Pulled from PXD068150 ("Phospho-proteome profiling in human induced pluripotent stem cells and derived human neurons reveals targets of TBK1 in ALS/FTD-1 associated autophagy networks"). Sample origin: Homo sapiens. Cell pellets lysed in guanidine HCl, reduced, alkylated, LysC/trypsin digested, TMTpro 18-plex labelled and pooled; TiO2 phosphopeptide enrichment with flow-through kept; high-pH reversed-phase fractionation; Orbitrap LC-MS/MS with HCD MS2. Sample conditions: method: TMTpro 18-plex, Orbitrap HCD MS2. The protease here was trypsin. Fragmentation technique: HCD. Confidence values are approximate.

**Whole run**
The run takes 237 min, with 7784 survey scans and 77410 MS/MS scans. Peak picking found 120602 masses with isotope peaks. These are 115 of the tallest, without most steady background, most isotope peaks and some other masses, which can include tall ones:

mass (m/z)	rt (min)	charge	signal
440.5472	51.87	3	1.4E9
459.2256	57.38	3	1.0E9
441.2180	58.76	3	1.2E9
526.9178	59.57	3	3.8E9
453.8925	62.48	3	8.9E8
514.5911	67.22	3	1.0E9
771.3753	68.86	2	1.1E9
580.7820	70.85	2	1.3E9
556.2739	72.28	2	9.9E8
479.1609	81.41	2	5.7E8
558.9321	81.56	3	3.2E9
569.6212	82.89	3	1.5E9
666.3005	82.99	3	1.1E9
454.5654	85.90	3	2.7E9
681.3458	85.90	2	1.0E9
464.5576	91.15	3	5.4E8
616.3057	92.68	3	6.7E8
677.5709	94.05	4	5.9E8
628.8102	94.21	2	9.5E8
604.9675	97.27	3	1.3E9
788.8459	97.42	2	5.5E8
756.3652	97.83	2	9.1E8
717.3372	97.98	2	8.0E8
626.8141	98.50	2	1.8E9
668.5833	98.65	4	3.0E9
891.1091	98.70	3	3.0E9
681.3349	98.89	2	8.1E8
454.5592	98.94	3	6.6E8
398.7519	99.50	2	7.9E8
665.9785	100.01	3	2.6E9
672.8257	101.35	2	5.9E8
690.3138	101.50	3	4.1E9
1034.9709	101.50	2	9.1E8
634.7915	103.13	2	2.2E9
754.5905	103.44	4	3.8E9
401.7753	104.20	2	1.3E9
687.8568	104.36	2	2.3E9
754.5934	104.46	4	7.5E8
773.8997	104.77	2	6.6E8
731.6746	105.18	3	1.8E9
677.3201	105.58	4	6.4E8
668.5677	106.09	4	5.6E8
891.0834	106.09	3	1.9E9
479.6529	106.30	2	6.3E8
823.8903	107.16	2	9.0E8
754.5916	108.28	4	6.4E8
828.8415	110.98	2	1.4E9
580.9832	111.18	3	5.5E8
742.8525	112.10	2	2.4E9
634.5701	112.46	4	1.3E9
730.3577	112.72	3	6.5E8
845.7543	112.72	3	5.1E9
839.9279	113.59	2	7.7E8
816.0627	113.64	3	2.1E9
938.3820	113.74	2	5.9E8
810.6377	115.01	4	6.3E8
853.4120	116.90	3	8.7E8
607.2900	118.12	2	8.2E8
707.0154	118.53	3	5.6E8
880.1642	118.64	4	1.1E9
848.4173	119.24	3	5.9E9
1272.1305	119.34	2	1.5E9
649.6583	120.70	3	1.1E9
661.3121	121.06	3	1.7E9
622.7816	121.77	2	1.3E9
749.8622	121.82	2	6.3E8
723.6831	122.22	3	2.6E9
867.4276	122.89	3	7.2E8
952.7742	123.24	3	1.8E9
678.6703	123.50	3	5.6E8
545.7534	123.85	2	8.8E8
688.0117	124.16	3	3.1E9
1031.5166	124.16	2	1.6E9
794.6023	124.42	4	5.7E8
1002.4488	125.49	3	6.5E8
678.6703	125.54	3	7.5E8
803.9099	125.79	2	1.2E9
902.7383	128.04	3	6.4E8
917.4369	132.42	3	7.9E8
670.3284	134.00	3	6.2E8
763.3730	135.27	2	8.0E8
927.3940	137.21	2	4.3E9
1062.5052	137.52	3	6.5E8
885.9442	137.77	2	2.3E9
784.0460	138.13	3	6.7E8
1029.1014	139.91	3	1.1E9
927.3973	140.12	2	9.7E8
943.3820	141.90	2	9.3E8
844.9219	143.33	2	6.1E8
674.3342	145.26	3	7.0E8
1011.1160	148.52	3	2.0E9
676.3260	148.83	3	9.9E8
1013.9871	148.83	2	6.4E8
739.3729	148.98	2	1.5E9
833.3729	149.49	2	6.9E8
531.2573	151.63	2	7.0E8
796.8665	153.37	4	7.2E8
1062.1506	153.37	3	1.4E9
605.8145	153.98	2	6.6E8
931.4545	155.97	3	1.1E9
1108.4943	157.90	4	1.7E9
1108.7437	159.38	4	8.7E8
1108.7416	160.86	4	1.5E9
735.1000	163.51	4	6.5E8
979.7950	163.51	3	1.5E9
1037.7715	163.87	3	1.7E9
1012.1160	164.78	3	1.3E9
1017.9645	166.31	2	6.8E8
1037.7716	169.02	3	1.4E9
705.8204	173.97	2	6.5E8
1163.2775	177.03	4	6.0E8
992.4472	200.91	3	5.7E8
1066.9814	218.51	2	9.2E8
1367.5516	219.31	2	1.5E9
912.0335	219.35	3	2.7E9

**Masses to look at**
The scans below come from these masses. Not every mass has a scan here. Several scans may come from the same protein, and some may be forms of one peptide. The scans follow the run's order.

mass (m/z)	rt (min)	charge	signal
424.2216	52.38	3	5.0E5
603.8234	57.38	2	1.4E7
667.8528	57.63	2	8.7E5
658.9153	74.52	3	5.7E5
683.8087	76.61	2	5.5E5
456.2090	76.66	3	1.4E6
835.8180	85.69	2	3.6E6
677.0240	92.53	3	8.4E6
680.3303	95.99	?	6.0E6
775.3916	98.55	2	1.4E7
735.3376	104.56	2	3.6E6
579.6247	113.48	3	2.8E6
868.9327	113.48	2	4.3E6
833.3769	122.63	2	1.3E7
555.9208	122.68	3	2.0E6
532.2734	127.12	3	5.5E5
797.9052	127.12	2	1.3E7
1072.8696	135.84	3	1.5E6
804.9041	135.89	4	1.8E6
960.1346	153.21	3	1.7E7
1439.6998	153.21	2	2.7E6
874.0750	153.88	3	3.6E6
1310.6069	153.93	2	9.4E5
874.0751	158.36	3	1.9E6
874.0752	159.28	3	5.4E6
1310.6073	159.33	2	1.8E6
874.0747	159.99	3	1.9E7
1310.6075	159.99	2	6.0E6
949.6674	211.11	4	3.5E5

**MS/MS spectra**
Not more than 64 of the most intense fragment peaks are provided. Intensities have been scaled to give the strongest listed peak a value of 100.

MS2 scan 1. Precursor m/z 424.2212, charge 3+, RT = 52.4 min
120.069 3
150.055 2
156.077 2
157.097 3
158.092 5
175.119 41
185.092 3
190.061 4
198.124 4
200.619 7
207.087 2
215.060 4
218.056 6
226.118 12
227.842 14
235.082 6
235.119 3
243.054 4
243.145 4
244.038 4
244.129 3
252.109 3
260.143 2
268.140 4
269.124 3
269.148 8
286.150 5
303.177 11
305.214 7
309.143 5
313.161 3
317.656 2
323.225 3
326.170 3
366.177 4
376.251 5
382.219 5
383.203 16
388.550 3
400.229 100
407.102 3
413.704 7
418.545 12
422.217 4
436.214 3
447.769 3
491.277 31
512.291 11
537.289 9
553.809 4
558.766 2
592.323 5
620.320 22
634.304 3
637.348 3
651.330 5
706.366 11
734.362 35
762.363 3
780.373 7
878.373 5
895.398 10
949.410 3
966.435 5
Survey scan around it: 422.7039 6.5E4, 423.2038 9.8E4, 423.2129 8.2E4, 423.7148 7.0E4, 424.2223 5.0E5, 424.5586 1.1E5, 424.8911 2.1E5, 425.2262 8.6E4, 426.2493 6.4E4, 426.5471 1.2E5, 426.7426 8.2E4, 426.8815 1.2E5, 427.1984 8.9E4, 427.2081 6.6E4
Annotated peaks: 175.12 -> y1, 303.18 -> y2, 400.23 -> y3, 200.62 -> y3(2+), 537.29 -> y4, 269.15 -> y4(2+), 651.33 -> y5, 326.17 -> y5(2+), 780.37 -> y6, 895.40 -> y7, 376.25 -> b1, 491.28 -> b2, 620.32 -> b3, 734.36 -> b4, 436.21 -> b5(2+), 158.09 -> y1-NH3, 286.15 -> y2-NH3, 382.22 -> y3-H2O, 383.20 -> y3-NH3, 634.30 -> y5-NH3, 317.66 -> y5-NH3(2+), 762.36 -> y6-H2O, 878.37 -> y7-NH3, 592.32 -> a3, 706.37 -> a4, 418.55 -> precursor-NH3(3+), 198.12 -> int(PQ-CO), 226.12 -> int(PQ), 235.12 -> int(HP), 252.11 -> int(NH), 305.21 -> intact tag
Top hit: [+304.2071]-ADENHPQR (firm)

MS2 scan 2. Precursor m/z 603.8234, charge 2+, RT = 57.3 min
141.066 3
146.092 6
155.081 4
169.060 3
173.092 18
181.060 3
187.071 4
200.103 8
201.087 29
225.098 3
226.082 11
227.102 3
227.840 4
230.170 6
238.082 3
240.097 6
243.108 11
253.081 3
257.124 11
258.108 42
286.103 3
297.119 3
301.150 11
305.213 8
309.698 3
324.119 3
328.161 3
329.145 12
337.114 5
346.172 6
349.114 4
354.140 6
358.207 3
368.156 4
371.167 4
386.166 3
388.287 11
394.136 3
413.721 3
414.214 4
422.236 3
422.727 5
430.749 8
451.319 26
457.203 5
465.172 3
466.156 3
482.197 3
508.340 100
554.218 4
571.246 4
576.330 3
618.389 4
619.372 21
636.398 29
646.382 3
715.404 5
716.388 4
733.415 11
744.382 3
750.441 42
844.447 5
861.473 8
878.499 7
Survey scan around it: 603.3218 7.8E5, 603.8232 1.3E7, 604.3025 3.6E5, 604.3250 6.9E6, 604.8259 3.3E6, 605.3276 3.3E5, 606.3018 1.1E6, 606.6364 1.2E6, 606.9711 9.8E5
Annotated peaks: 451.32 -> y1, 508.34 -> y2, 636.40 -> y3, 750.44 -> y4, 878.50 -> y5, 201.09 -> b2, 258.11 -> b3, 329.15 -> b4, 457.20 -> b5, 571.25 -> b6, 618.39 -> y3-H2O, 619.37 -> y3-NH3, 733.42 -> y4-NH3, 861.47 -> y5-NH3, 240.10 -> b3-H2O, 554.22 -> b6-NH3, 173.09 -> a2, 301.15 -> a4, 169.06 -> int(EG-H2O), 187.07 -> int(EG), 200.10 -> int(AQ), 243.11 -> int(QN), 257.12 -> int(GAQ), 371.17 -> int(QNQ), 386.17 -> int(EGAQ), 305.21 -> intact tag
Top hit: AEGAQNQGK[+304.2071] (firm)

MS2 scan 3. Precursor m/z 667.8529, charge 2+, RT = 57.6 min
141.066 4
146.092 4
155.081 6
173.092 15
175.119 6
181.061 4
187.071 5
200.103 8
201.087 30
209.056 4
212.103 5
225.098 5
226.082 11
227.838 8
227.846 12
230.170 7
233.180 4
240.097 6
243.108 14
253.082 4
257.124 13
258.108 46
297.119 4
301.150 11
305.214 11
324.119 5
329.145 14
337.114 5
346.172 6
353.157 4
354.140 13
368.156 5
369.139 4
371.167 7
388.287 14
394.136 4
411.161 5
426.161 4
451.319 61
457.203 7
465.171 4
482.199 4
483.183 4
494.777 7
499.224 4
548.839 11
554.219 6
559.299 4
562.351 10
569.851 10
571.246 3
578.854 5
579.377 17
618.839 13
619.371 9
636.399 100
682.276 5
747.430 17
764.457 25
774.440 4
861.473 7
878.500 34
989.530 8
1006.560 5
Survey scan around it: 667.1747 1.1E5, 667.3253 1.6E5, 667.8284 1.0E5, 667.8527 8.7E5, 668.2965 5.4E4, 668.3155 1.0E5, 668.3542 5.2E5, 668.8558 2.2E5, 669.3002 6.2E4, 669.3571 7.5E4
Annotated peaks: 451.32 -> y1, 579.38 -> y2, 636.40 -> y3, 764.46 -> y4, 878.50 -> y5, 1006.56 -> y6, 201.09 -> b2, 258.11 -> b3, 329.15 -> b4, 457.20 -> b5, 571.25 -> b6, 562.35 -> y2-NH3, 619.37 -> y3-NH3, 747.43 -> y4-NH3, 861.47 -> y5-NH3, 989.53 -> y6-NH3, 559.30 -> y8-NH3(2+), 240.10 -> b3-H2O, 554.22 -> b6-NH3, 682.28 -> b7-NH3, 173.09 -> a2, 301.15 -> a4, 187.07 -> int(EG), 200.10 -> int(AQ), 243.11 -> int(QN), 257.12 -> int(GAQ), 371.17 -> int(QNQ), 305.21 -> intact tag
Top hit: AEGAQNQGQK[+304.2071] (firm)

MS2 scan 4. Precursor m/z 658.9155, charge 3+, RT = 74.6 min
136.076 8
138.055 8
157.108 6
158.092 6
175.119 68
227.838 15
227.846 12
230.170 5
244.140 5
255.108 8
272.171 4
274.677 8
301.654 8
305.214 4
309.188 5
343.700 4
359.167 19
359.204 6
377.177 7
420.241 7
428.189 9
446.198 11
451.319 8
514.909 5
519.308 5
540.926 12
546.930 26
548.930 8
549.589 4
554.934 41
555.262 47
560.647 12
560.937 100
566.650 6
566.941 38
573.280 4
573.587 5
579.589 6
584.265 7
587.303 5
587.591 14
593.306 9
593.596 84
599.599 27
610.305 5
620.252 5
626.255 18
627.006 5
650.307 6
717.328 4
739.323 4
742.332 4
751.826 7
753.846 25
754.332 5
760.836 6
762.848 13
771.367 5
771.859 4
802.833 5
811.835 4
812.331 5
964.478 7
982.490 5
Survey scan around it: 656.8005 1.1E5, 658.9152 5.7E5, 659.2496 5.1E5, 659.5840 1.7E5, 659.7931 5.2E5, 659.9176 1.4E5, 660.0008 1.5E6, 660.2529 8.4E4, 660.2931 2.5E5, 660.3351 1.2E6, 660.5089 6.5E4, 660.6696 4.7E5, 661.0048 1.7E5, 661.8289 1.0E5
Annotated peaks: none
Top hit: unassigned

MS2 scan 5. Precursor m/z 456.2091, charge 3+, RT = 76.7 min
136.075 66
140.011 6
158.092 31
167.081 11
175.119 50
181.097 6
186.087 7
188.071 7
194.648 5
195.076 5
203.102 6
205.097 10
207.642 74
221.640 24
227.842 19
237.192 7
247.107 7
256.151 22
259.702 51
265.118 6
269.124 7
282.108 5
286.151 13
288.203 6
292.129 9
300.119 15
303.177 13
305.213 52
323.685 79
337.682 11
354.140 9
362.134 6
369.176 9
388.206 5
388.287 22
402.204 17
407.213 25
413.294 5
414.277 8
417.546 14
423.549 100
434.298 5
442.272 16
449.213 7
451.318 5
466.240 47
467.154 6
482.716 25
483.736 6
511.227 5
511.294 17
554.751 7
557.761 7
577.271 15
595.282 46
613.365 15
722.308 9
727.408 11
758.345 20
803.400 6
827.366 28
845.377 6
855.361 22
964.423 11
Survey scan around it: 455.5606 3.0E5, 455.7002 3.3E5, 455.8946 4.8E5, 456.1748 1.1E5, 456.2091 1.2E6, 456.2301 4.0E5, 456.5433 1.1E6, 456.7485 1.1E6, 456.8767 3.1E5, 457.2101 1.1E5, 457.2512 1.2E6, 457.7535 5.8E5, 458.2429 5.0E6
Annotated peaks: 175.12 -> y1, 303.18 -> y2, 466.24 -> y3, 595.28 -> y4, 758.35 -> y5, 442.27 -> b1, 221.64 -> b1(2+), 158.09 -> y1-NH3, 286.15 -> y2-NH3, 449.21 -> y3-NH3, 577.27 -> y4-H2O, 827.37 -> y6-H3PO4, 511.29 -> b2-H3PO4, 256.15 -> b2-H3PO4(2+), 337.68 -> b3-H3PO4(2+), 803.40 -> b4-H3PO4, 402.20 -> b4-H3PO4(2+), 483.74 -> b5-H3PO4(2+), 414.28 -> a1, 423.55 -> precursor-H3PO4(3+), 292.13 -> int(YQ), 136.08 -> Y immonium, 305.21 -> intact tag
Top hit: [+304.2071]-HS[+79.9663]YEYQR (firm)

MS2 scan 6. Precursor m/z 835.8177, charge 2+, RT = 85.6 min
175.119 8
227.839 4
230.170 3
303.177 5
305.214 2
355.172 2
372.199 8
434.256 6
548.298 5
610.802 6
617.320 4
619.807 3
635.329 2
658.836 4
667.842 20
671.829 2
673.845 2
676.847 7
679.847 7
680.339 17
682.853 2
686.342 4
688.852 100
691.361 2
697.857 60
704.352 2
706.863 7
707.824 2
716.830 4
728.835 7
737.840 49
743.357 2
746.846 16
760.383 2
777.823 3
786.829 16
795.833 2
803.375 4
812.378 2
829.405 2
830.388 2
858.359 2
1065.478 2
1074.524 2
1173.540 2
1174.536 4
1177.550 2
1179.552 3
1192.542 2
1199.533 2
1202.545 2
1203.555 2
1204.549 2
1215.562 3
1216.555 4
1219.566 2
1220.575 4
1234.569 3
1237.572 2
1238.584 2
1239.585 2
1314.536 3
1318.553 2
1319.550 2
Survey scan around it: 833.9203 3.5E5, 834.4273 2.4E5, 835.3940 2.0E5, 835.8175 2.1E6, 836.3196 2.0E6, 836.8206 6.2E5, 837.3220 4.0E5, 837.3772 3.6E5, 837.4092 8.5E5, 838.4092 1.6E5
Annotated peaks: 175.12 -> y1, 303.18 -> y2, 434.26 -> b1, 548.30 -> b2, 372.20 -> y3-H3PO4, 691.36 -> y5-H3PO4, 858.36 -> y6-H3PO4, 617.32 -> b3-H3PO4, 786.83 -> precursor-H3PO4(2+), 305.21 -> intact tag
Top hit: [+304.2071]-ENS[+79.9663]S[+79.9663]YRS[+79.9663]QR (tentative); [+304.2071]-ENSS[+79.9663]Y[+79.9663]RS[+79.9663]QR (speculative); [+304.2071]-ENS[+79.9663]SY[+79.9663]RS[+79.9663]QR (speculative)
The peaks do not settle the modification site.

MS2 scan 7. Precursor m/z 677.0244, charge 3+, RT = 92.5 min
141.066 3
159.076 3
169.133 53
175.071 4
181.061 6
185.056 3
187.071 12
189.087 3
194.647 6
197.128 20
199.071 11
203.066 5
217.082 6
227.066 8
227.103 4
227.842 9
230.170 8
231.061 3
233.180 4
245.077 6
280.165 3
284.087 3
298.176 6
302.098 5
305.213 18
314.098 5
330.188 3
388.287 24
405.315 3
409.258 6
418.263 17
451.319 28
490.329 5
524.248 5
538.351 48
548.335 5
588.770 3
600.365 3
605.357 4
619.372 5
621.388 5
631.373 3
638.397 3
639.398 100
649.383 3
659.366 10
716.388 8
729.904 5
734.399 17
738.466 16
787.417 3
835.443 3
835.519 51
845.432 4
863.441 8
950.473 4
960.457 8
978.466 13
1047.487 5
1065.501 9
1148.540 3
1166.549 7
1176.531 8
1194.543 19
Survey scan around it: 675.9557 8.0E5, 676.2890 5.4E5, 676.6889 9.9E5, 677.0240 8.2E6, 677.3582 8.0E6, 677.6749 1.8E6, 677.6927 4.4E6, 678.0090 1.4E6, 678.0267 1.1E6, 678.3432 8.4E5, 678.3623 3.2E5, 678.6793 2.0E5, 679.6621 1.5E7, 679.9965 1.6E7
Annotated peaks: 451.32 -> y1, 538.35 -> y2, 639.40 -> y3, 738.47 -> y4, 835.52 -> y5, 418.26 -> y5(2+), 245.08 -> b2, 734.40 -> b4, 863.44 -> b5, 978.47 -> b6, 1065.50 -> b7, 1194.54 -> b8, 621.39 -> y3-H2O, 409.26 -> y5-H2O(2+), 227.07 -> b2-H2O, 659.37 -> b3-H2O, 330.19 -> b3-H2O(2+), 716.39 -> b4-H2O, 845.43 -> b5-H2O, 960.46 -> b6-H2O, 1047.49 -> b7-H2O, 524.25 -> b7-H2O(2+), 1176.53 -> b8-H2O, 588.77 -> b8-H2O(2+), 217.08 -> a2, 649.38 -> a3, 835.44 -> a5, 950.47 -> a6, 1166.55 -> a8, 159.08 -> int(GE-CO), 169.13 -> int(PV-CO), 175.07 -> int(DS-CO), 185.06 -> int(DS-H2O), 187.07 -> int(GE), 189.09 -> int(TS), 197.13 -> int(PV), 203.07 -> int(DS), 227.10 -> int(EP), 280.17 -> int(PVT-H2O), 284.09 -> int(GED-H2O), 298.18 -> int(PVT), 302.10 -> int(GED), 490.33 -> int(K[+304.2071]G), 548.34 -> int(DK[+304.2071]), 605.36 -> int(DK[+304.2071]G), 619.37 -> int(K[+304.2071]GE), 305.21 -> intact tag
Top hit: EDK[+304.2071]GEDSEPVTSK[+304.2071] (firm)

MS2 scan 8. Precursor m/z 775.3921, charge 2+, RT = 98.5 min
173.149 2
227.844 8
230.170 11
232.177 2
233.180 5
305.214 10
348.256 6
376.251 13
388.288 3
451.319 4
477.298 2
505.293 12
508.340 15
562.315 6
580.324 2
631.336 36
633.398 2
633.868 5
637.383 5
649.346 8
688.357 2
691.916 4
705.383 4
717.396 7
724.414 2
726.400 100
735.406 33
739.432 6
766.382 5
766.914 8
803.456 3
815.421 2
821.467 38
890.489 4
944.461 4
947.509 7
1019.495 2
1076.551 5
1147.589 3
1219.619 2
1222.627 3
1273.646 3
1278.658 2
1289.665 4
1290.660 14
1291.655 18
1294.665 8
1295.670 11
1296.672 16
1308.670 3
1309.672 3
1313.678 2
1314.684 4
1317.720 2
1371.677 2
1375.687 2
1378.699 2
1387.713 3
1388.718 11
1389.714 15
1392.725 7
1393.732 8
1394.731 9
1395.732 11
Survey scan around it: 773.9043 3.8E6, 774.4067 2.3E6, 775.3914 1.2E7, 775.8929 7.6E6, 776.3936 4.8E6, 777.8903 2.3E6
Annotated peaks: 451.32 -> y1, 508.34 -> y2, 637.38 -> y3, 724.41 -> y4, 821.47 -> y5, 376.25 -> b1, 505.29 -> b2, 562.32 -> b3, 803.46 -> y5-H2O, 890.49 -> y6-H3PO4, 947.51 -> y7-H3PO4, 1076.55 -> y8-H3PO4, 631.34 -> b4-H3PO4, 815.42 -> b6-H3PO4, 944.46 -> b7-H3PO4, 348.26 -> a1, 477.30 -> a2, 726.40 -> precursor-H3PO4(2+), 766.38 -> precursor-H2O(2+), 305.21 -> intact tag
Top hit: [+304.2071]-AEGS[+79.9663]PSEGK[+304.2071] (firm)

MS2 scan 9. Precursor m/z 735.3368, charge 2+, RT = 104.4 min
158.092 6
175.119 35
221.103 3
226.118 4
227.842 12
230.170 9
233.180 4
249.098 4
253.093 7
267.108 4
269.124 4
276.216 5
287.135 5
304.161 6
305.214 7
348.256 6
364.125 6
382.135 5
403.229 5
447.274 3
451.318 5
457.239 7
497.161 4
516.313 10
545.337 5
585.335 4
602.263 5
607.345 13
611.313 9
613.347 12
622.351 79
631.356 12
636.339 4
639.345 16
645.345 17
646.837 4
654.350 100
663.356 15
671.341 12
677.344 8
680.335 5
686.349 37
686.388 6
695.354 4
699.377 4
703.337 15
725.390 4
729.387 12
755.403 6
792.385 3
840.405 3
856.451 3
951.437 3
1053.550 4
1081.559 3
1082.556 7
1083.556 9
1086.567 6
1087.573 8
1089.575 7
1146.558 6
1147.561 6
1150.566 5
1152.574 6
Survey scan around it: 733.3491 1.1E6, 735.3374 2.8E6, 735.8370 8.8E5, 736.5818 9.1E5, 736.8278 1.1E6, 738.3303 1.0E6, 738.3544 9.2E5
Annotated peaks: 175.12 -> y1, 304.16 -> y2, 403.23 -> y3, 516.31 -> y4, 158.09 -> y1-NH3, 287.14 -> y2-NH3, 585.34 -> y5-H3PO4, 636.34 -> b3-CH4SO, 686.35 -> precursor-H3PO4(2+), 703.34 -> precursor-CH4SO(2+), 305.21 -> intact tag
Top hit: [+304.2071]-M[+15.9949]TM[+15.9949]SS[+79.9663]LVER (fair); [+304.2071]-M[+15.9949]TM[+15.9949]S[+79.9663]SLVER (speculative); [+304.2071]-M[+15.9949]T[+79.9663]M[+15.9949]SSLVER (speculative)
The peaks do not settle the modification site.

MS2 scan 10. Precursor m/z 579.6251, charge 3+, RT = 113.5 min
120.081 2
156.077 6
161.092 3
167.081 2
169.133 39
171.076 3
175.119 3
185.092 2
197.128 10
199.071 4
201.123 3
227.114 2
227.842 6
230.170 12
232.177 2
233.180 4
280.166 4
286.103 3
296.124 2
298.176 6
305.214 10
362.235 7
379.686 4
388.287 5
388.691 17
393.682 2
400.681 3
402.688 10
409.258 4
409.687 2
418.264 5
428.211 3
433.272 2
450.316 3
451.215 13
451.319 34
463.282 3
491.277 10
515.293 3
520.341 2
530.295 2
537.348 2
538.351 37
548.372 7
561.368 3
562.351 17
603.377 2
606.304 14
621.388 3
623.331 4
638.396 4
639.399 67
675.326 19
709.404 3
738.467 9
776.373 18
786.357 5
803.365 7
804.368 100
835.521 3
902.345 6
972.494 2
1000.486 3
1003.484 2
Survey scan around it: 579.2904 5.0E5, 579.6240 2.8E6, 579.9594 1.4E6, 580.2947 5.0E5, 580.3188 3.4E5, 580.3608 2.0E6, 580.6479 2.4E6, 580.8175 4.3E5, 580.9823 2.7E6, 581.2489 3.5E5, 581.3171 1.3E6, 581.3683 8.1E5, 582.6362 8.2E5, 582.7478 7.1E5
Relative to scan 7, the neutral mass is about 292.20 Da lighter. The peaks in common include scan 7's y1, y2, y3, y4, y5 and y5(2+). Shifted by that mass: scan 7's b8 to 902.35 (b5 here).
Annotated peaks: 451.32 -> y1, 538.35 -> y2, 639.40 -> y3, 738.47 -> y4, 835.52 -> y5, 418.26 -> y5(2+), 362.24 -> b1, 491.28 -> b2, 606.30 -> b3, 902.35 -> b5, 520.34 -> y2-H2O, 621.39 -> y3-H2O, 409.26 -> y5-H2O(2+), 675.33 -> b4-H3PO4, 804.37 -> b5-H3PO4, 1000.49 -> b7-H3PO4, 463.28 -> a2, 169.13 -> int(PV-CO), 197.13 -> int(PV), 201.12 -> int(VT), 280.17 -> int(PVT-H2O), 298.18 -> int(PVT), 305.21 -> intact tag
Top hit: [+304.2071]-GEDS[+79.9663]EPVTSK[+304.2071] (firm)

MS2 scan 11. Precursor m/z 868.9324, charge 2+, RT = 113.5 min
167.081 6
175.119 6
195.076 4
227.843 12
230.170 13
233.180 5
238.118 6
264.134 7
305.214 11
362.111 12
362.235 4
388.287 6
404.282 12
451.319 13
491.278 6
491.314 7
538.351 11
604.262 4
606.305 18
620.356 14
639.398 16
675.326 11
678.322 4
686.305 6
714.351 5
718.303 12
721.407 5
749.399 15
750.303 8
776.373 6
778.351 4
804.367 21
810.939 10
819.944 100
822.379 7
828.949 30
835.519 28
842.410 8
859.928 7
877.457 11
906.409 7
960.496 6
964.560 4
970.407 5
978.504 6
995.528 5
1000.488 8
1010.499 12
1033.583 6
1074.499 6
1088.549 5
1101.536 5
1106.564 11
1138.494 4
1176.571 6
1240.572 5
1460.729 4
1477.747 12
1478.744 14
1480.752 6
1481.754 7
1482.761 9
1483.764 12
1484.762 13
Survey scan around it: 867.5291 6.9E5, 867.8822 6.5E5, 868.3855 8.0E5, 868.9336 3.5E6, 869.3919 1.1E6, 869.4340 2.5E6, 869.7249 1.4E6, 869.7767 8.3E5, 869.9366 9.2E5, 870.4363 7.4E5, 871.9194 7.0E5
The same neutral mass as scan 10, in a different charge state and at about the same time. Recurring here: scan 10's b1, b2, b3, y1, y2, y3 and y5.
Annotated peaks: 451.32 -> y1, 538.35 -> y2, 639.40 -> y3, 835.52 -> y5, 964.56 -> y6, 362.24 -> b1, 491.28 -> b2, 606.31 -> b3, 1033.58 -> y7-H3PO4, 675.33 -> b4-H3PO4, 804.37 -> b5-H3PO4, 1000.49 -> b7-H3PO4, 1101.54 -> b8-H3PO4, 819.94 -> precursor-H3PO4(2+), 859.93 -> precursor-H2O(2+), 305.21 -> intact tag
Top hit: [+304.2071]-GEDS[+79.9663]EPVTSK[+304.2071] (firm)

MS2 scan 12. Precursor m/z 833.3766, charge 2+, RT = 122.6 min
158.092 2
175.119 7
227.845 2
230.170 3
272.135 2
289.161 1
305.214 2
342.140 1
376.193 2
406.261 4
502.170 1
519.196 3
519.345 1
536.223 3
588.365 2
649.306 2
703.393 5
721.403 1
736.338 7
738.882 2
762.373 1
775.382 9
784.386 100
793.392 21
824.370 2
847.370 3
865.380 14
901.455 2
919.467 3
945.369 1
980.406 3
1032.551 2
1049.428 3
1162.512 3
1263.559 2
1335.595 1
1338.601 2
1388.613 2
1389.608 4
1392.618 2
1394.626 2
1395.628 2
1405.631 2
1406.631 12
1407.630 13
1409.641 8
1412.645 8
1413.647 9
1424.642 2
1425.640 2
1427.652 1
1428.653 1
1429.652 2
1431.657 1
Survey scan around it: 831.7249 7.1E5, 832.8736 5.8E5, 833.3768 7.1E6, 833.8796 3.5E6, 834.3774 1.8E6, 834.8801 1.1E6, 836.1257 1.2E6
Annotated peaks: 175.12 -> y1, 289.16 -> y2, 376.19 -> y3, 536.22 -> y4, 649.31 -> y5, 736.34 -> y6, 865.38 -> y7, 980.41 -> y8, 406.26 -> b1, 519.35 -> b2, 158.09 -> y1-NH3, 272.14 -> y2-NH3, 519.20 -> y4-NH3, 847.37 -> y7-H2O, 1049.43 -> y9-H3PO4, 1162.51 -> y10-H3PO4, 588.37 -> b3-H3PO4, 703.39 -> b4-H3PO4, 919.47 -> b6-H3PO4, 1032.55 -> b7-H3PO4, 784.39 -> precursor-H3PO4(2+), 824.37 -> precursor-H2O(2+), 305.21 -> intact tag
Top hit: [+304.2071]-TLS[+79.9663]DESIC[+57.0215]SNR (firm)

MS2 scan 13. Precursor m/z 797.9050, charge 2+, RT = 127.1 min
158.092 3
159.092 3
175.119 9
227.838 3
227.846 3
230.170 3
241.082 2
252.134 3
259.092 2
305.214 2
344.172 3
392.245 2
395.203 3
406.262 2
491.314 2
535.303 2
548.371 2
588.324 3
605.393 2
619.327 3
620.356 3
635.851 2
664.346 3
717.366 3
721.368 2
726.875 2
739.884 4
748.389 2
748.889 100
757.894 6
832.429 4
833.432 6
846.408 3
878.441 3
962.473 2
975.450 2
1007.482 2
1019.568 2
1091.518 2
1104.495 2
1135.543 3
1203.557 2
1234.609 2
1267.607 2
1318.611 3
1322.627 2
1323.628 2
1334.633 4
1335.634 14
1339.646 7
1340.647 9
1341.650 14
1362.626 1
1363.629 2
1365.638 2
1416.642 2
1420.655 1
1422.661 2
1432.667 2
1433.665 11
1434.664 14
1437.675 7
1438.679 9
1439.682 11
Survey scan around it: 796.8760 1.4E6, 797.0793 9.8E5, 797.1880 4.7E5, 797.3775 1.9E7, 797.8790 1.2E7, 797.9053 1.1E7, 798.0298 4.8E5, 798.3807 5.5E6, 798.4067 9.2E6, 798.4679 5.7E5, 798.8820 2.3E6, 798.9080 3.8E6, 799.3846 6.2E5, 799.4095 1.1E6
Annotated peaks: 175.12 -> y1, 588.32 -> y4, 717.37 -> y5, 846.41 -> y6, 975.45 -> y7, 1104.50 -> y8, 1203.56 -> y9, 392.25 -> b1, 491.31 -> b2, 620.36 -> b3, 878.44 -> b5, 1007.48 -> b6, 1135.54 -> b7, 1234.61 -> b8, 158.09 -> y1-NH3, 344.17 -> y2-NH3, 159.09 -> W immonium, 305.21 -> intact tag
Top hit: [+304.2071]-SVEEEEQVWR (firm)

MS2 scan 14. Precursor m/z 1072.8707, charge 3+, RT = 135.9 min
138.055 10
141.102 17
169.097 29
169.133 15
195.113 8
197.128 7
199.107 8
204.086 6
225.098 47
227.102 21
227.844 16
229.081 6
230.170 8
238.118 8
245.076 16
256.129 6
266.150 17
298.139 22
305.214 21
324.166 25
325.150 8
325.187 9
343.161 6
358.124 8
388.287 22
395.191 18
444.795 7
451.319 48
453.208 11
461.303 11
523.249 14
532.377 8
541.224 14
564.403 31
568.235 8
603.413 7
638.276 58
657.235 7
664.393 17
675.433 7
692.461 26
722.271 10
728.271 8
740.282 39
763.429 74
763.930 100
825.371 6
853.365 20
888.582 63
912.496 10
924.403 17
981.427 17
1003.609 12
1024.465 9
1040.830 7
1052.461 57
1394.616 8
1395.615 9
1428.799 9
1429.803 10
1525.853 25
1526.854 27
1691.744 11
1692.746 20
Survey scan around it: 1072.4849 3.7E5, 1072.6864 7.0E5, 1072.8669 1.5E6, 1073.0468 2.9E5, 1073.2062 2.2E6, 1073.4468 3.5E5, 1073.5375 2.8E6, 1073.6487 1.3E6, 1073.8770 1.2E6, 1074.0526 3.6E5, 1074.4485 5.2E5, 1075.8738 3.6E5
Annotated peaks: 451.32 -> y1, 564.40 -> y2, 692.46 -> y3, 888.58 -> y5, 444.80 -> y5(2+), 1003.61 -> y6, 1428.80 -> y10, 1525.85 -> y11, 763.43 -> y11(2+), 225.10 -> b2, 324.17 -> b3, 453.21 -> b4, 568.24 -> b5, 740.28 -> b7, 853.37 -> b8, 924.40 -> b9, 981.43 -> b10, 1052.46 -> b11, 1394.62 -> b15, 1691.74 -> b18, 675.43 -> y3-NH3, 722.27 -> b7-H2O, 825.37 -> a8, 1024.47 -> a11, 141.10 -> int(AP-CO), 169.10 -> int(AP), 169.13 -> int(PV-CO), 195.11 -> int(PP), 197.13 -> int(PV), 199.11 -> int(PE-CO), 227.10 -> int(PE), 238.12 -> int(PAS-H2O), 245.08 -> int(ED), 256.13 -> int(PAS), 266.15 -> int(APP), 298.14 -> int(PEA), 325.19 -> int(PVQ), 343.16 -> int(PASS), 395.19 -> int(PEAP), 523.25 -> int(PPAEQ), 541.22 -> int(PAEQD), 638.28 -> int(PPAEQD), 305.21 -> intact tag, 763.93 -> y11(2+) 13C, 1395.62 -> b15 13C, 1429.80 -> y10 13C, 1526.85 -> y11 13C, 1692.75 -> b18 13C
Top hit: SHVEDGDIAGAPASSPEAPPAEQDPVQLK[+304.2071] (firm)

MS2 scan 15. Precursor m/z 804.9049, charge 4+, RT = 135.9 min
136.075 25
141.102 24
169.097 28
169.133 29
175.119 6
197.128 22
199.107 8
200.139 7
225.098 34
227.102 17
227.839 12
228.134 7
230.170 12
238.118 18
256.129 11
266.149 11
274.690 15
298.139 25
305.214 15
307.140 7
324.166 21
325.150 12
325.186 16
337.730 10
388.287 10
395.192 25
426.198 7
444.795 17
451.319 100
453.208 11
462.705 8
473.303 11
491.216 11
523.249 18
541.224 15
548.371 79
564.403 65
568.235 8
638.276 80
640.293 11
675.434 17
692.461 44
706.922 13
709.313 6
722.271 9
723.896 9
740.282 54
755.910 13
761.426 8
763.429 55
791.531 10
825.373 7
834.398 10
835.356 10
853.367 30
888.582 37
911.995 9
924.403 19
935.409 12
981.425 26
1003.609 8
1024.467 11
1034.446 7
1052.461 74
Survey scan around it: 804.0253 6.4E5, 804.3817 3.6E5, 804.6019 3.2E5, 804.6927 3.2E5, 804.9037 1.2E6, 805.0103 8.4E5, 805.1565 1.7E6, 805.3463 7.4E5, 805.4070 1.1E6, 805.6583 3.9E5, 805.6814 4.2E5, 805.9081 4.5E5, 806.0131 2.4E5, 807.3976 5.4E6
Same neutral mass as scan 14, at another charge and at about the same time. Shared peaks include that scan's b11, y1, y2, y3, y5, y5(2+), y6 and y11(2+).
Annotated peaks: 451.32 -> y1, 564.40 -> y2, 692.46 -> y3, 791.53 -> y4, 888.58 -> y5, 444.80 -> y5(2+), 1003.61 -> y6, 763.43 -> y11(2+), 912.00 -> y14(2+), 225.10 -> b2, 324.17 -> b3, 453.21 -> b4, 568.24 -> b5, 740.28 -> b7, 853.37 -> b8, 924.40 -> b9, 462.71 -> b9(2+), 981.43 -> b10, 491.22 -> b10(2+), 1052.46 -> b11, 675.43 -> y3-NH3, 722.27 -> b7-H2O, 835.36 -> b8-H2O, 1034.45 -> b11-H2O, 825.37 -> a8, 1024.47 -> a11, 141.10 -> int(AP-CO), 169.10 -> int(AP), 169.13 -> int(PV-CO), 197.13 -> int(PV), 199.11 -> int(PE-CO), 200.14 -> int(VQ-CO), 227.10 -> int(PE), 228.13 -> int(VQ), 238.12 -> int(PAS-H2O), 256.13 -> int(PAS), 266.15 -> int(APP), 298.14 -> int(PEA), 325.19 -> int(PVQ), 395.19 -> int(PEAP), 426.20 -> int(PAEQ), 523.25 -> int(PPAEQ), 541.22 -> int(PAEQD), 638.28 -> int(PPAEQD), 305.21 -> intact tag
Top hit: SHVEDGDIAGAPASSPEAPPAEQDPVQLK[+304.2071] (firm)

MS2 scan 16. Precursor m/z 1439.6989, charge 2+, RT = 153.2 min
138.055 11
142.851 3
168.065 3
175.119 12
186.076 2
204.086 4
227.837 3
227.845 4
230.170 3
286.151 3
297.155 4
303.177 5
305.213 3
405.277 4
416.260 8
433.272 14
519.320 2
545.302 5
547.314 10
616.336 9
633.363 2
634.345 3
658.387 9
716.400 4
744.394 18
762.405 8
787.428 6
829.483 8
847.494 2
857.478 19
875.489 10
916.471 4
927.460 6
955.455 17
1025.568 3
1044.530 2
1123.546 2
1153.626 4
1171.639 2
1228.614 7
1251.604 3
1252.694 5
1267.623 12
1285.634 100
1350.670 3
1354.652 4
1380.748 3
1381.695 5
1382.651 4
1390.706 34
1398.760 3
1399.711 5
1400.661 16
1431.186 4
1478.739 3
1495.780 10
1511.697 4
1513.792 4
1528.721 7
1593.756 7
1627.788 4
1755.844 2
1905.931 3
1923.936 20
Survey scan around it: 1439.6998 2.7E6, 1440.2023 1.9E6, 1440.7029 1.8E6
Annotated peaks: 175.12 -> y1, 303.18 -> y2, 416.26 -> y3, 545.30 -> y4, 658.39 -> y5, 787.43 -> y6, 916.47 -> y7, 1044.53 -> y8, 1228.61 -> y10, 1285.63 -> y11, 1400.66 -> y12, 1528.72 -> y13, 1627.79 -> y14, 1755.84 -> y15, 1923.94 -> y17, 433.27 -> b1, 547.31 -> b2, 955.46 -> b5, 1123.55 -> b7, 1251.60 -> b8, 1350.67 -> b9, 1478.74 -> b10, 1593.76 -> b11, 286.15 -> y2-NH3, 1267.62 -> y11-H2O, 1382.65 -> y12-H2O, 1511.70 -> y13-NH3, 1905.93 -> y17-H2O, 616.34 -> b3-H3PO4, 744.39 -> b4-H3PO4, 857.48 -> b5-H3PO4, 1025.57 -> b7-H3PO4, 1153.63 -> b8-H3PO4, 1252.69 -> b9-H3PO4, 1380.75 -> b10-H3PO4, 1495.78 -> b11-H3PO4, 405.28 -> a1, 519.32 -> a2, 927.46 -> a5, 1390.71 -> precursor-H3PO4(2+), 1431.19 -> precursor-NH3(2+), 297.16 -> int(PAQ), 305.21 -> intact tag
Top hit: [+304.2071]-QNS[+79.9663]QLPAQVQN[+0.9840]GPSQEELEIQR (good)

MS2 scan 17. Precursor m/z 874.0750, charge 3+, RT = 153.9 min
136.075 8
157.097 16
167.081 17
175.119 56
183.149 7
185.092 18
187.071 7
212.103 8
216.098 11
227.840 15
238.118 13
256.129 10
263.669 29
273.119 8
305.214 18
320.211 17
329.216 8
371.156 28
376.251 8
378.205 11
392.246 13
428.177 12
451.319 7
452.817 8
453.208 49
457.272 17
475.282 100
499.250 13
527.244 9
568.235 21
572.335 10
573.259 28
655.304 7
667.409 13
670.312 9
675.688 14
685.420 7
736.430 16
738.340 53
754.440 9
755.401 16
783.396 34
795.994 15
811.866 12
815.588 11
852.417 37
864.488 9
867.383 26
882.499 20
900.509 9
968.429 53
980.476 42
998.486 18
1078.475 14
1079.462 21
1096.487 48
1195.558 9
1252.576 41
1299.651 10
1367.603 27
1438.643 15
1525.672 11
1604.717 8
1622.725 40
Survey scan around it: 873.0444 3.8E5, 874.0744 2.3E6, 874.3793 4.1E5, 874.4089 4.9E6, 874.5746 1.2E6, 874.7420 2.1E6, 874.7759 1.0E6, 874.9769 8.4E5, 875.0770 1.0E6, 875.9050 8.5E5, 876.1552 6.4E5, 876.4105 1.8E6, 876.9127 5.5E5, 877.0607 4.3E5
Annotated peaks: 175.12 -> y1, 453.21 -> y3, 568.24 -> y4, 738.34 -> y6, 867.38 -> y7, 968.43 -> y8, 1096.49 -> y9, 1195.56 -> y10, 1252.58 -> y11, 1367.60 -> y12, 1438.64 -> y13, 1525.67 -> y14, 1622.73 -> y15, 811.87 -> y15(2+), 392.25 -> b1, 573.26 -> b2, 670.31 -> b3, 783.40 -> b4, 998.49 -> b6, 273.12 -> y2-NH3, 1078.48 -> y9-H2O, 1079.46 -> y9-NH3, 1604.72 -> y15-H2O, 475.28 -> b2-H3PO4, 572.34 -> b3-H3PO4, 685.42 -> b4-H3PO4, 852.42 -> b5-H2O, 900.51 -> b6-H3PO4, 980.48 -> b6-H2O, 755.40 -> a4, 157.10 -> int(GV), 167.08 -> int(PS-H2O), 185.09 -> int(PS), 187.07 -> int(AN[+0.9840]), 216.10 -> int(SQ), 238.12 -> int(PSA-H2O), 256.13 -> int(PSA), 371.16 -> int(PSAN[+0.9840]), 428.18 -> int(PSAN[+0.9840]G), 527.24 -> int(PSAN[+0.9840]GV), 136.08 -> Y immonium, 305.21 -> intact tag
Top hit: [+304.2071]-ST[+79.9663]PLSQPSAN[+0.9840]GVQTEGLDYDR (good)

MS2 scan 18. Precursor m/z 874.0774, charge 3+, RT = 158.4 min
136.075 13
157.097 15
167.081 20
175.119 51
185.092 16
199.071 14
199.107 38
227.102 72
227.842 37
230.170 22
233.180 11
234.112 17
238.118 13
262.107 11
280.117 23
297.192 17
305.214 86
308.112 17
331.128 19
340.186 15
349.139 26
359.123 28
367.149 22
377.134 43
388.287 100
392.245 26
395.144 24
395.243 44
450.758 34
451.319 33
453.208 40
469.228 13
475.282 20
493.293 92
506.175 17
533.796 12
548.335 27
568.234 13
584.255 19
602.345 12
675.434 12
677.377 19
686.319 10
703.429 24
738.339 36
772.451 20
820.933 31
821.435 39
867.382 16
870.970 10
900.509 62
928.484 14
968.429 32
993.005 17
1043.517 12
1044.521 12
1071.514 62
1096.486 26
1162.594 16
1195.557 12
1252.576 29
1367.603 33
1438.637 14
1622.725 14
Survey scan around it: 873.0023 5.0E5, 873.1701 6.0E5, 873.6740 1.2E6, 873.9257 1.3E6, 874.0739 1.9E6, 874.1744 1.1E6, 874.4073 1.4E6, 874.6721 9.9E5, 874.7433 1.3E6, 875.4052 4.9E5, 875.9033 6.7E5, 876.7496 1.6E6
Same precursor as scan 17, but 4 min later. A modification may sit on another residue here, which would move the fragments between the two sites. The peaks in common include scan 17's y7, y8, y9, y10, y11, y12, y13 and y15.
Annotated peaks: 175.12 -> y1, 453.21 -> y3, 568.23 -> y4, 738.34 -> y6, 867.38 -> y7, 968.43 -> y8, 1096.49 -> y9, 1195.56 -> y10, 1252.58 -> y11, 1367.60 -> y12, 1438.64 -> y13, 1622.73 -> y15, 392.25 -> b1, 493.29 -> b2, 703.43 -> b4, 475.28 -> b2-H2O, 772.45 -> b5-H3PO4, 900.51 -> b6-H3PO4, 675.43 -> a4, 136.08 -> Y immonium, 305.21 -> intact tag
Top hit: [+304.2071]-STPLS[+79.9663]QPSAN[+0.9840]GVQTEGLDYDR (good)

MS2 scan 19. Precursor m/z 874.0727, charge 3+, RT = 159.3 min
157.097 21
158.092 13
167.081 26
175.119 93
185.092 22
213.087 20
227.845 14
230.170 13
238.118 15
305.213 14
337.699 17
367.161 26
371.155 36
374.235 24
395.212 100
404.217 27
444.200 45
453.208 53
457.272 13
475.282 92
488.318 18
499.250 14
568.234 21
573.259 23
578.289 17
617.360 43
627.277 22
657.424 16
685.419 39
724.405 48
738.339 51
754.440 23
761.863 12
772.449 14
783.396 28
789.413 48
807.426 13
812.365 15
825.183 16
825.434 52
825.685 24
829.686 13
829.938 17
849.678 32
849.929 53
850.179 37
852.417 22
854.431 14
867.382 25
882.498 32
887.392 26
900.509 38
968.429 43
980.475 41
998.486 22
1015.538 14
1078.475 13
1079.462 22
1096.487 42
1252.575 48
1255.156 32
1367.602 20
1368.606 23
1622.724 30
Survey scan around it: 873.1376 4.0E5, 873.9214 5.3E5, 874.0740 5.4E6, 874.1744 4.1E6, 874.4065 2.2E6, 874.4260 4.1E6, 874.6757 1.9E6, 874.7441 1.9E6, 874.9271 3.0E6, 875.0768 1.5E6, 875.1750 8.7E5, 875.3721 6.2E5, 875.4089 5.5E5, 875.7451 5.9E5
Same precursor as scan 17, but 5 min later. A modification may sit on another residue here, which would move the fragments between the two sites. Recurring here: that scan's y4, y6, y7, y8, y9, y11, y12 and y15.
Annotated peaks: 175.12 -> y1, 453.21 -> y3, 568.23 -> y4, 738.34 -> y6, 867.38 -> y7, 968.43 -> y8, 1096.49 -> y9, 1252.58 -> y11, 1367.60 -> y12, 1622.72 -> y15, 573.26 -> b2, 783.40 -> b4, 998.49 -> b6, 158.09 -> y1-NH3, 1078.48 -> y9-H2O, 1079.46 -> y9-NH3, 475.28 -> b2-H3PO4, 685.42 -> b4-H3PO4, 772.45 -> b5-H3PO4, 852.42 -> b5-H2O, 900.51 -> b6-H3PO4, 980.48 -> b6-H2O, 157.10 -> int(GV), 167.08 -> int(PS-H2O), 185.09 -> int(PS), 371.16 -> int(PSAN[+0.9840]), 305.21 -> intact tag, 1368.61 -> y12 13C
Top hit: [+304.2071]-S[+79.9663]TPLSQPSAN[+0.9840]GVQTEGLDYDR (good)

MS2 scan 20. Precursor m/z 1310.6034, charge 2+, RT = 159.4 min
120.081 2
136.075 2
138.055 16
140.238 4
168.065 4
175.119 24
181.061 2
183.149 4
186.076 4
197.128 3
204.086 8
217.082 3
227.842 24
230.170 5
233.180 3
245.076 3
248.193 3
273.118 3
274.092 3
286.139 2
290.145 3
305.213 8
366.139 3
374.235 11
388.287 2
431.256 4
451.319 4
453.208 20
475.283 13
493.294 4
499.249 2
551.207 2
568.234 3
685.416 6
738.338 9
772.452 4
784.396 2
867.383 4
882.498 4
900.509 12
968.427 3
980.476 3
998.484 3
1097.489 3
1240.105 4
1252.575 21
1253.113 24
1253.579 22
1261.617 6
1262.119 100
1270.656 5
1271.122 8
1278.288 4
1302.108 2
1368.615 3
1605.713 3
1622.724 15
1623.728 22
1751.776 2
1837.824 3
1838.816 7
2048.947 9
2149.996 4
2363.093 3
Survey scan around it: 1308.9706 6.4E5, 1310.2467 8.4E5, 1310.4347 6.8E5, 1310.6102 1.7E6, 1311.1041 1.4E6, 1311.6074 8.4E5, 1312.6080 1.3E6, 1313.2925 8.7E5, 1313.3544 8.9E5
Same neutral mass as scan 19, in a different charge state and at about the same time. A modification may sit on another residue here, which would move the fragments between the two sites. The peaks in common include that scan's y1, y3, y4, y6, y7, y8, y11 and y15.
Annotated peaks: 175.12 -> y1, 290.15 -> y2, 453.21 -> y3, 568.23 -> y4, 738.34 -> y6, 867.38 -> y7, 968.43 -> y8, 1252.58 -> y11, 1622.72 -> y15, 493.29 -> b2, 998.48 -> b6, 273.12 -> y2-NH3, 551.21 -> y4-NH3, 475.28 -> b2-H2O, 685.42 -> b4-H2O, 772.45 -> b5-H3PO4, 900.51 -> b6-H3PO4, 980.48 -> b6-H2O, 1270.66 -> b10-H3PO4, 2150.00 -> b18-H2O, 1261.62 -> precursor-H3PO4(2+), 286.14 -> int(GLD), 136.08 -> Y immonium, 305.21 -> intact tag, 1253.58 -> y11 13C, 1623.73 -> y15 13C
Top hit: [+304.2071]-STPLS[+79.9663]QPSAN[+0.9840]GVQTEGLDYDR (good)

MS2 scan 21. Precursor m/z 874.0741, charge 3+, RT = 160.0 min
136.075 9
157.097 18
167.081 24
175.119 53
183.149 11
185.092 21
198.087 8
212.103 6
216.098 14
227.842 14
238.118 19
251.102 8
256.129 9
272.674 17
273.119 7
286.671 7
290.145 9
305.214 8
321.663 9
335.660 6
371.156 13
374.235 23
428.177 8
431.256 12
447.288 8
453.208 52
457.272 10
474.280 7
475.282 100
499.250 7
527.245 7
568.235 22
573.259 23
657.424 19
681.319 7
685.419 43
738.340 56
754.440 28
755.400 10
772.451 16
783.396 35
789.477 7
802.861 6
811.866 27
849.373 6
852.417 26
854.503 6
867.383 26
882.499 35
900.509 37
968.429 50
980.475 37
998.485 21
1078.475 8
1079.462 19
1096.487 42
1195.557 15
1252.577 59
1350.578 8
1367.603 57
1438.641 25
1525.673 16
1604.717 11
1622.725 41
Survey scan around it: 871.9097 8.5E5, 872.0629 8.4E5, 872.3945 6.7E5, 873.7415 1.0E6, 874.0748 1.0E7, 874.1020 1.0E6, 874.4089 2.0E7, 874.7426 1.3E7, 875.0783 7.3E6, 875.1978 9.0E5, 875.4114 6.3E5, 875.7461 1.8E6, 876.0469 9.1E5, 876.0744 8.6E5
Same precursor as scan 17, but 6 min later. Shared peaks include scan 17's y9, y10, y11, y12, y13, y14, y15 and y15(2+).
Annotated peaks: 175.12 -> y1, 290.15 -> y2, 453.21 -> y3, 568.24 -> y4, 681.32 -> y5, 738.34 -> y6, 867.38 -> y7, 968.43 -> y8, 1096.49 -> y9, 1195.56 -> y10, 1252.58 -> y11, 1367.60 -> y12, 1438.64 -> y13, 1525.67 -> y14, 1622.73 -> y15, 811.87 -> y15(2+), 573.26 -> b2, 783.40 -> b4, 998.49 -> b6, 273.12 -> y2-NH3, 849.37 -> y7-H2O, 1078.48 -> y9-H2O, 1079.46 -> y9-NH3, 1350.58 -> y12-NH3, 1604.72 -> y15-H2O, 802.86 -> y15-H2O(2+), 475.28 -> b2-H3PO4, 685.42 -> b4-H3PO4, 772.45 -> b5-H3PO4, 852.42 -> b5-H2O, 900.51 -> b6-H3PO4, 980.48 -> b6-H2O, 755.40 -> a4, 157.10 -> int(GV), 167.08 -> int(PS-H2O), 185.09 -> int(PS), 198.09 -> int(SQ-H2O), 216.10 -> int(SQ), 238.12 -> int(PSA-H2O), 256.13 -> int(PSA), 371.16 -> int(PSAN[+0.9840]), 428.18 -> int(PSAN[+0.9840]G), 527.25 -> int(PSAN[+0.9840]GV), 136.08 -> Y immonium, 305.21 -> intact tag
Top hit: [+304.2071]-ST[+79.9663]PLSQPSAN[+0.9840]GVQTEGLDYDR (good)

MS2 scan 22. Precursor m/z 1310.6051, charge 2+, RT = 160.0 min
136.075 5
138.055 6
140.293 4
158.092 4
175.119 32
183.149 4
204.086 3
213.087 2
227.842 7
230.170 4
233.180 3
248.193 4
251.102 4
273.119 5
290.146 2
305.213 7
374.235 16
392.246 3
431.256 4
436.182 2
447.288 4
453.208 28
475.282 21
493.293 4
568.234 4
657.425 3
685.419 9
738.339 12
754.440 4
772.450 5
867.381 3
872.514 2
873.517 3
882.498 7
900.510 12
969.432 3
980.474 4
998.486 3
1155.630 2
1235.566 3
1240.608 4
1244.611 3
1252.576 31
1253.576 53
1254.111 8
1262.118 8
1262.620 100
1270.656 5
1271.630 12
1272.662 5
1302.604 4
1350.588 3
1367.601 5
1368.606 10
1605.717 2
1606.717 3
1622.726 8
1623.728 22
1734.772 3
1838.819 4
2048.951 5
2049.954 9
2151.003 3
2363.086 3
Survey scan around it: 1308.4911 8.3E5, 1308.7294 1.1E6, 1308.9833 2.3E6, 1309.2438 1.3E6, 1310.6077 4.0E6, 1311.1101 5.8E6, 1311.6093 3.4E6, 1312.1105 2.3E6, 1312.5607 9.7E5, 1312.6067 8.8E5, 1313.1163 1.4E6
The same neutral mass as scan 19, at another charge. A modification may sit on another residue here, which would move the fragments between the two sites. Shared peaks include that scan's y1, y3, y4, y6, y7, y11, y12 and y15.
Annotated peaks: 175.12 -> y1, 290.15 -> y2, 453.21 -> y3, 568.23 -> y4, 738.34 -> y6, 867.38 -> y7, 1252.58 -> y11, 1367.60 -> y12, 1622.73 -> y15, 392.25 -> b1, 493.29 -> b2, 998.49 -> b6, 158.09 -> y1-NH3, 273.12 -> y2-NH3, 436.18 -> y3-NH3, 1350.59 -> y12-NH3, 475.28 -> b2-H2O, 685.42 -> b4-H2O, 772.45 -> b5-H3PO4, 900.51 -> b6-H3PO4, 980.47 -> b6-H2O, 1155.63 -> b9-H3PO4, 1270.66 -> b10-H3PO4, 136.08 -> Y immonium, 305.21 -> intact tag
Top hit: [+304.2071]-STPLS[+79.9663]QPSAN[+0.9840]GVQTEGLDYDR (good)

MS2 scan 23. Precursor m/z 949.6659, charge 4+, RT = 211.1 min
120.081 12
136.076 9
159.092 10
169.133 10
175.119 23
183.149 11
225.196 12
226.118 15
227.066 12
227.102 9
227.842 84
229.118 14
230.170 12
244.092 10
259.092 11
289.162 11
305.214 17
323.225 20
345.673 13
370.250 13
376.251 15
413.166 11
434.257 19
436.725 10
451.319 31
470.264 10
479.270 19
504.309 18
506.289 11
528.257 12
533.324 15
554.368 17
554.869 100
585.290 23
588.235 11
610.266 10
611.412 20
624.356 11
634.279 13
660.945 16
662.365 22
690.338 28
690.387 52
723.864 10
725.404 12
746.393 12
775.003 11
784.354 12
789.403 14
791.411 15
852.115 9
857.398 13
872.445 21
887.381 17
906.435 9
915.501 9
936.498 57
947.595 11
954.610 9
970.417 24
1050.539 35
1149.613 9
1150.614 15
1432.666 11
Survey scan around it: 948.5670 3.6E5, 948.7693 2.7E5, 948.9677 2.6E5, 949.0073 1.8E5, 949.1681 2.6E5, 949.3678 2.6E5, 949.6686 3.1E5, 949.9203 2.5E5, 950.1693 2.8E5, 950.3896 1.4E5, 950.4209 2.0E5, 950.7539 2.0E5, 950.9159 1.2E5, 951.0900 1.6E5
Annotated peaks: 175.12 -> y1, 624.36 -> y6, 725.40 -> y7, 936.50 -> y9, 1050.54 -> y10, 1149.61 -> y11, 506.29 -> b2, 887.38 -> b5, 479.27 -> y4-NH3, 690.34 -> b4-H3PO4, 305.21 -> intact tag
Top hit: [+304.2071]-SNS[+79.9663]DVT[+79.9663]IS[+79.9663]DIDAEDVLDQNAVNPNTGAALHR (good); [+304.2071]-S[+79.9663]NSDVT[+79.9663]IS[+79.9663]DIDAEDVLDQNAVNPNTGAALHR (speculative)
The peaks do not settle the modification site.

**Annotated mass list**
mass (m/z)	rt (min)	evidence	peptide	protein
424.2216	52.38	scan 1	[+304.2071]-ADENHPQR	SBF1
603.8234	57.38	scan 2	AEGAQNQGK[+304.2071]	RRBP1
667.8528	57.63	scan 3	AEGAQNQGQK[+304.2071]	RRBP1
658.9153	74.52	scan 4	unlabelled	-
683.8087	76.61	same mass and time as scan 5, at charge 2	[+304.2071]-HS[+79.9663]YEYQR	CLK2
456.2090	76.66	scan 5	[+304.2071]-HS[+79.9663]YEYQR	CLK2
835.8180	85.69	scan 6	[+304.2071]-ENS[+79.9663]S[+79.9663]YRS[+79.9663]QR (site uncertain)	CLK2
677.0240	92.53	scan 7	EDK[+304.2071]GEDSEPVTSK[+304.2071]	ENAH
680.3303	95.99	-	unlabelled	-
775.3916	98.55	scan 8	[+304.2071]-AEGS[+79.9663]PSEGK[+304.2071]	RRBP1
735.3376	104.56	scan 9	[+304.2071]-M[+15.9949]TM[+15.9949]SS[+79.9663]LVER (site uncertain)	SBF1
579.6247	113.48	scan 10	[+304.2071]-GEDS[+79.9663]EPVTSK[+304.2071]	ENAH
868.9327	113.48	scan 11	[+304.2071]-GEDS[+79.9663]EPVTSK[+304.2071]	ENAH
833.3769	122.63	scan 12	[+304.2071]-TLS[+79.9663]DESIC[+57.0215]SNR	SIPA1L2
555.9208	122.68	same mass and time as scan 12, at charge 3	[+304.2071]-TLS[+79.9663]DESIC[+57.0215]SNR	SIPA1L2
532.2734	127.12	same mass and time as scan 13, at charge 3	[+304.2071]-SVEEEEQVWR	RRBP1
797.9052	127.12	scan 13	[+304.2071]-SVEEEEQVWR	RRBP1
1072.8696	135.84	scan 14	SHVEDGDIAGAPASSPEAPPAEQDPVQLK[+304.2071]	RRBP1
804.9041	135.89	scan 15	SHVEDGDIAGAPASSPEAPPAEQDPVQLK[+304.2071]	RRBP1
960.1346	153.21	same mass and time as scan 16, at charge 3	[+304.2071]-QNS[+79.9663]QLPAQVQN[+0.9840]GPSQEELEIQR	ENAH
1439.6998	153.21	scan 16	[+304.2071]-QNS[+79.9663]QLPAQVQN[+0.9840]GPSQEELEIQR	ENAH
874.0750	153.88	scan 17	[+304.2071]-ST[+79.9663]PLSQPSAN[+0.9840]GVQTEGLDYDR	ENAH
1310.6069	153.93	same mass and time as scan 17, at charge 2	[+304.2071]-ST[+79.9663]PLSQPSAN[+0.9840]GVQTEGLDYDR	ENAH
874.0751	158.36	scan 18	[+304.2071]-STPLS[+79.9663]QPSAN[+0.9840]GVQTEGLDYDR	ENAH
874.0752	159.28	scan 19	[+304.2071]-S[+79.9663]TPLSQPSAN[+0.9840]GVQTEGLDYDR	ENAH
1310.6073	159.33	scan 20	[+304.2071]-STPLS[+79.9663]QPSAN[+0.9840]GVQTEGLDYDR	ENAH
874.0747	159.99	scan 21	[+304.2071]-ST[+79.9663]PLSQPSAN[+0.9840]GVQTEGLDYDR	ENAH
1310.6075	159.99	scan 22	[+304.2071]-STPLS[+79.9663]QPSAN[+0.9840]GVQTEGLDYDR	ENAH
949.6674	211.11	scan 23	[+304.2071]-SNS[+79.9663]DVT[+79.9663]IS[+79.9663]DIDAEDVLDQNAVNPNTGAALHR (site uncertain)	SIPA1L2

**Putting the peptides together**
- Scans 1 and 9: 2 peptides of Myotubularin-related protein 5 (SBF1, O95248). These scans cover residues 456-463 and 1117-1125 of its 1868 residues.
- Scans 2, 3, 8, 13, 14 and 15: 5 peptides of Ribosome-binding protein 1 (RRBP1, Q9P2E9). These scans cover residues 262-270, 502-511, 570-578, 1148-1157 and 1263-1291 of its 1410 residues.
- Scans 5 and 6: 2 peptides of Dual specificity protein kinase CLK2 (CLK2, P49760). These scans cover residues 97-112 of its 499 residues.
- Scans 7, 10, 11, 16, 17, 18, 19, 20, 21 and 22: 4 peptides of Protein enabled homolog (ENAH, Q8N8S7). These scans cover residues 123-144, 471-483 and 537-557 of its 591 residues.
- Scans 12 and 23: 2 peptides of Signal-induced proliferation-associated 1-like protein 2 (SIPA1L2, Q9P2F8). These scans cover residues 160-190 and 1486-1496 of its 1722 residues.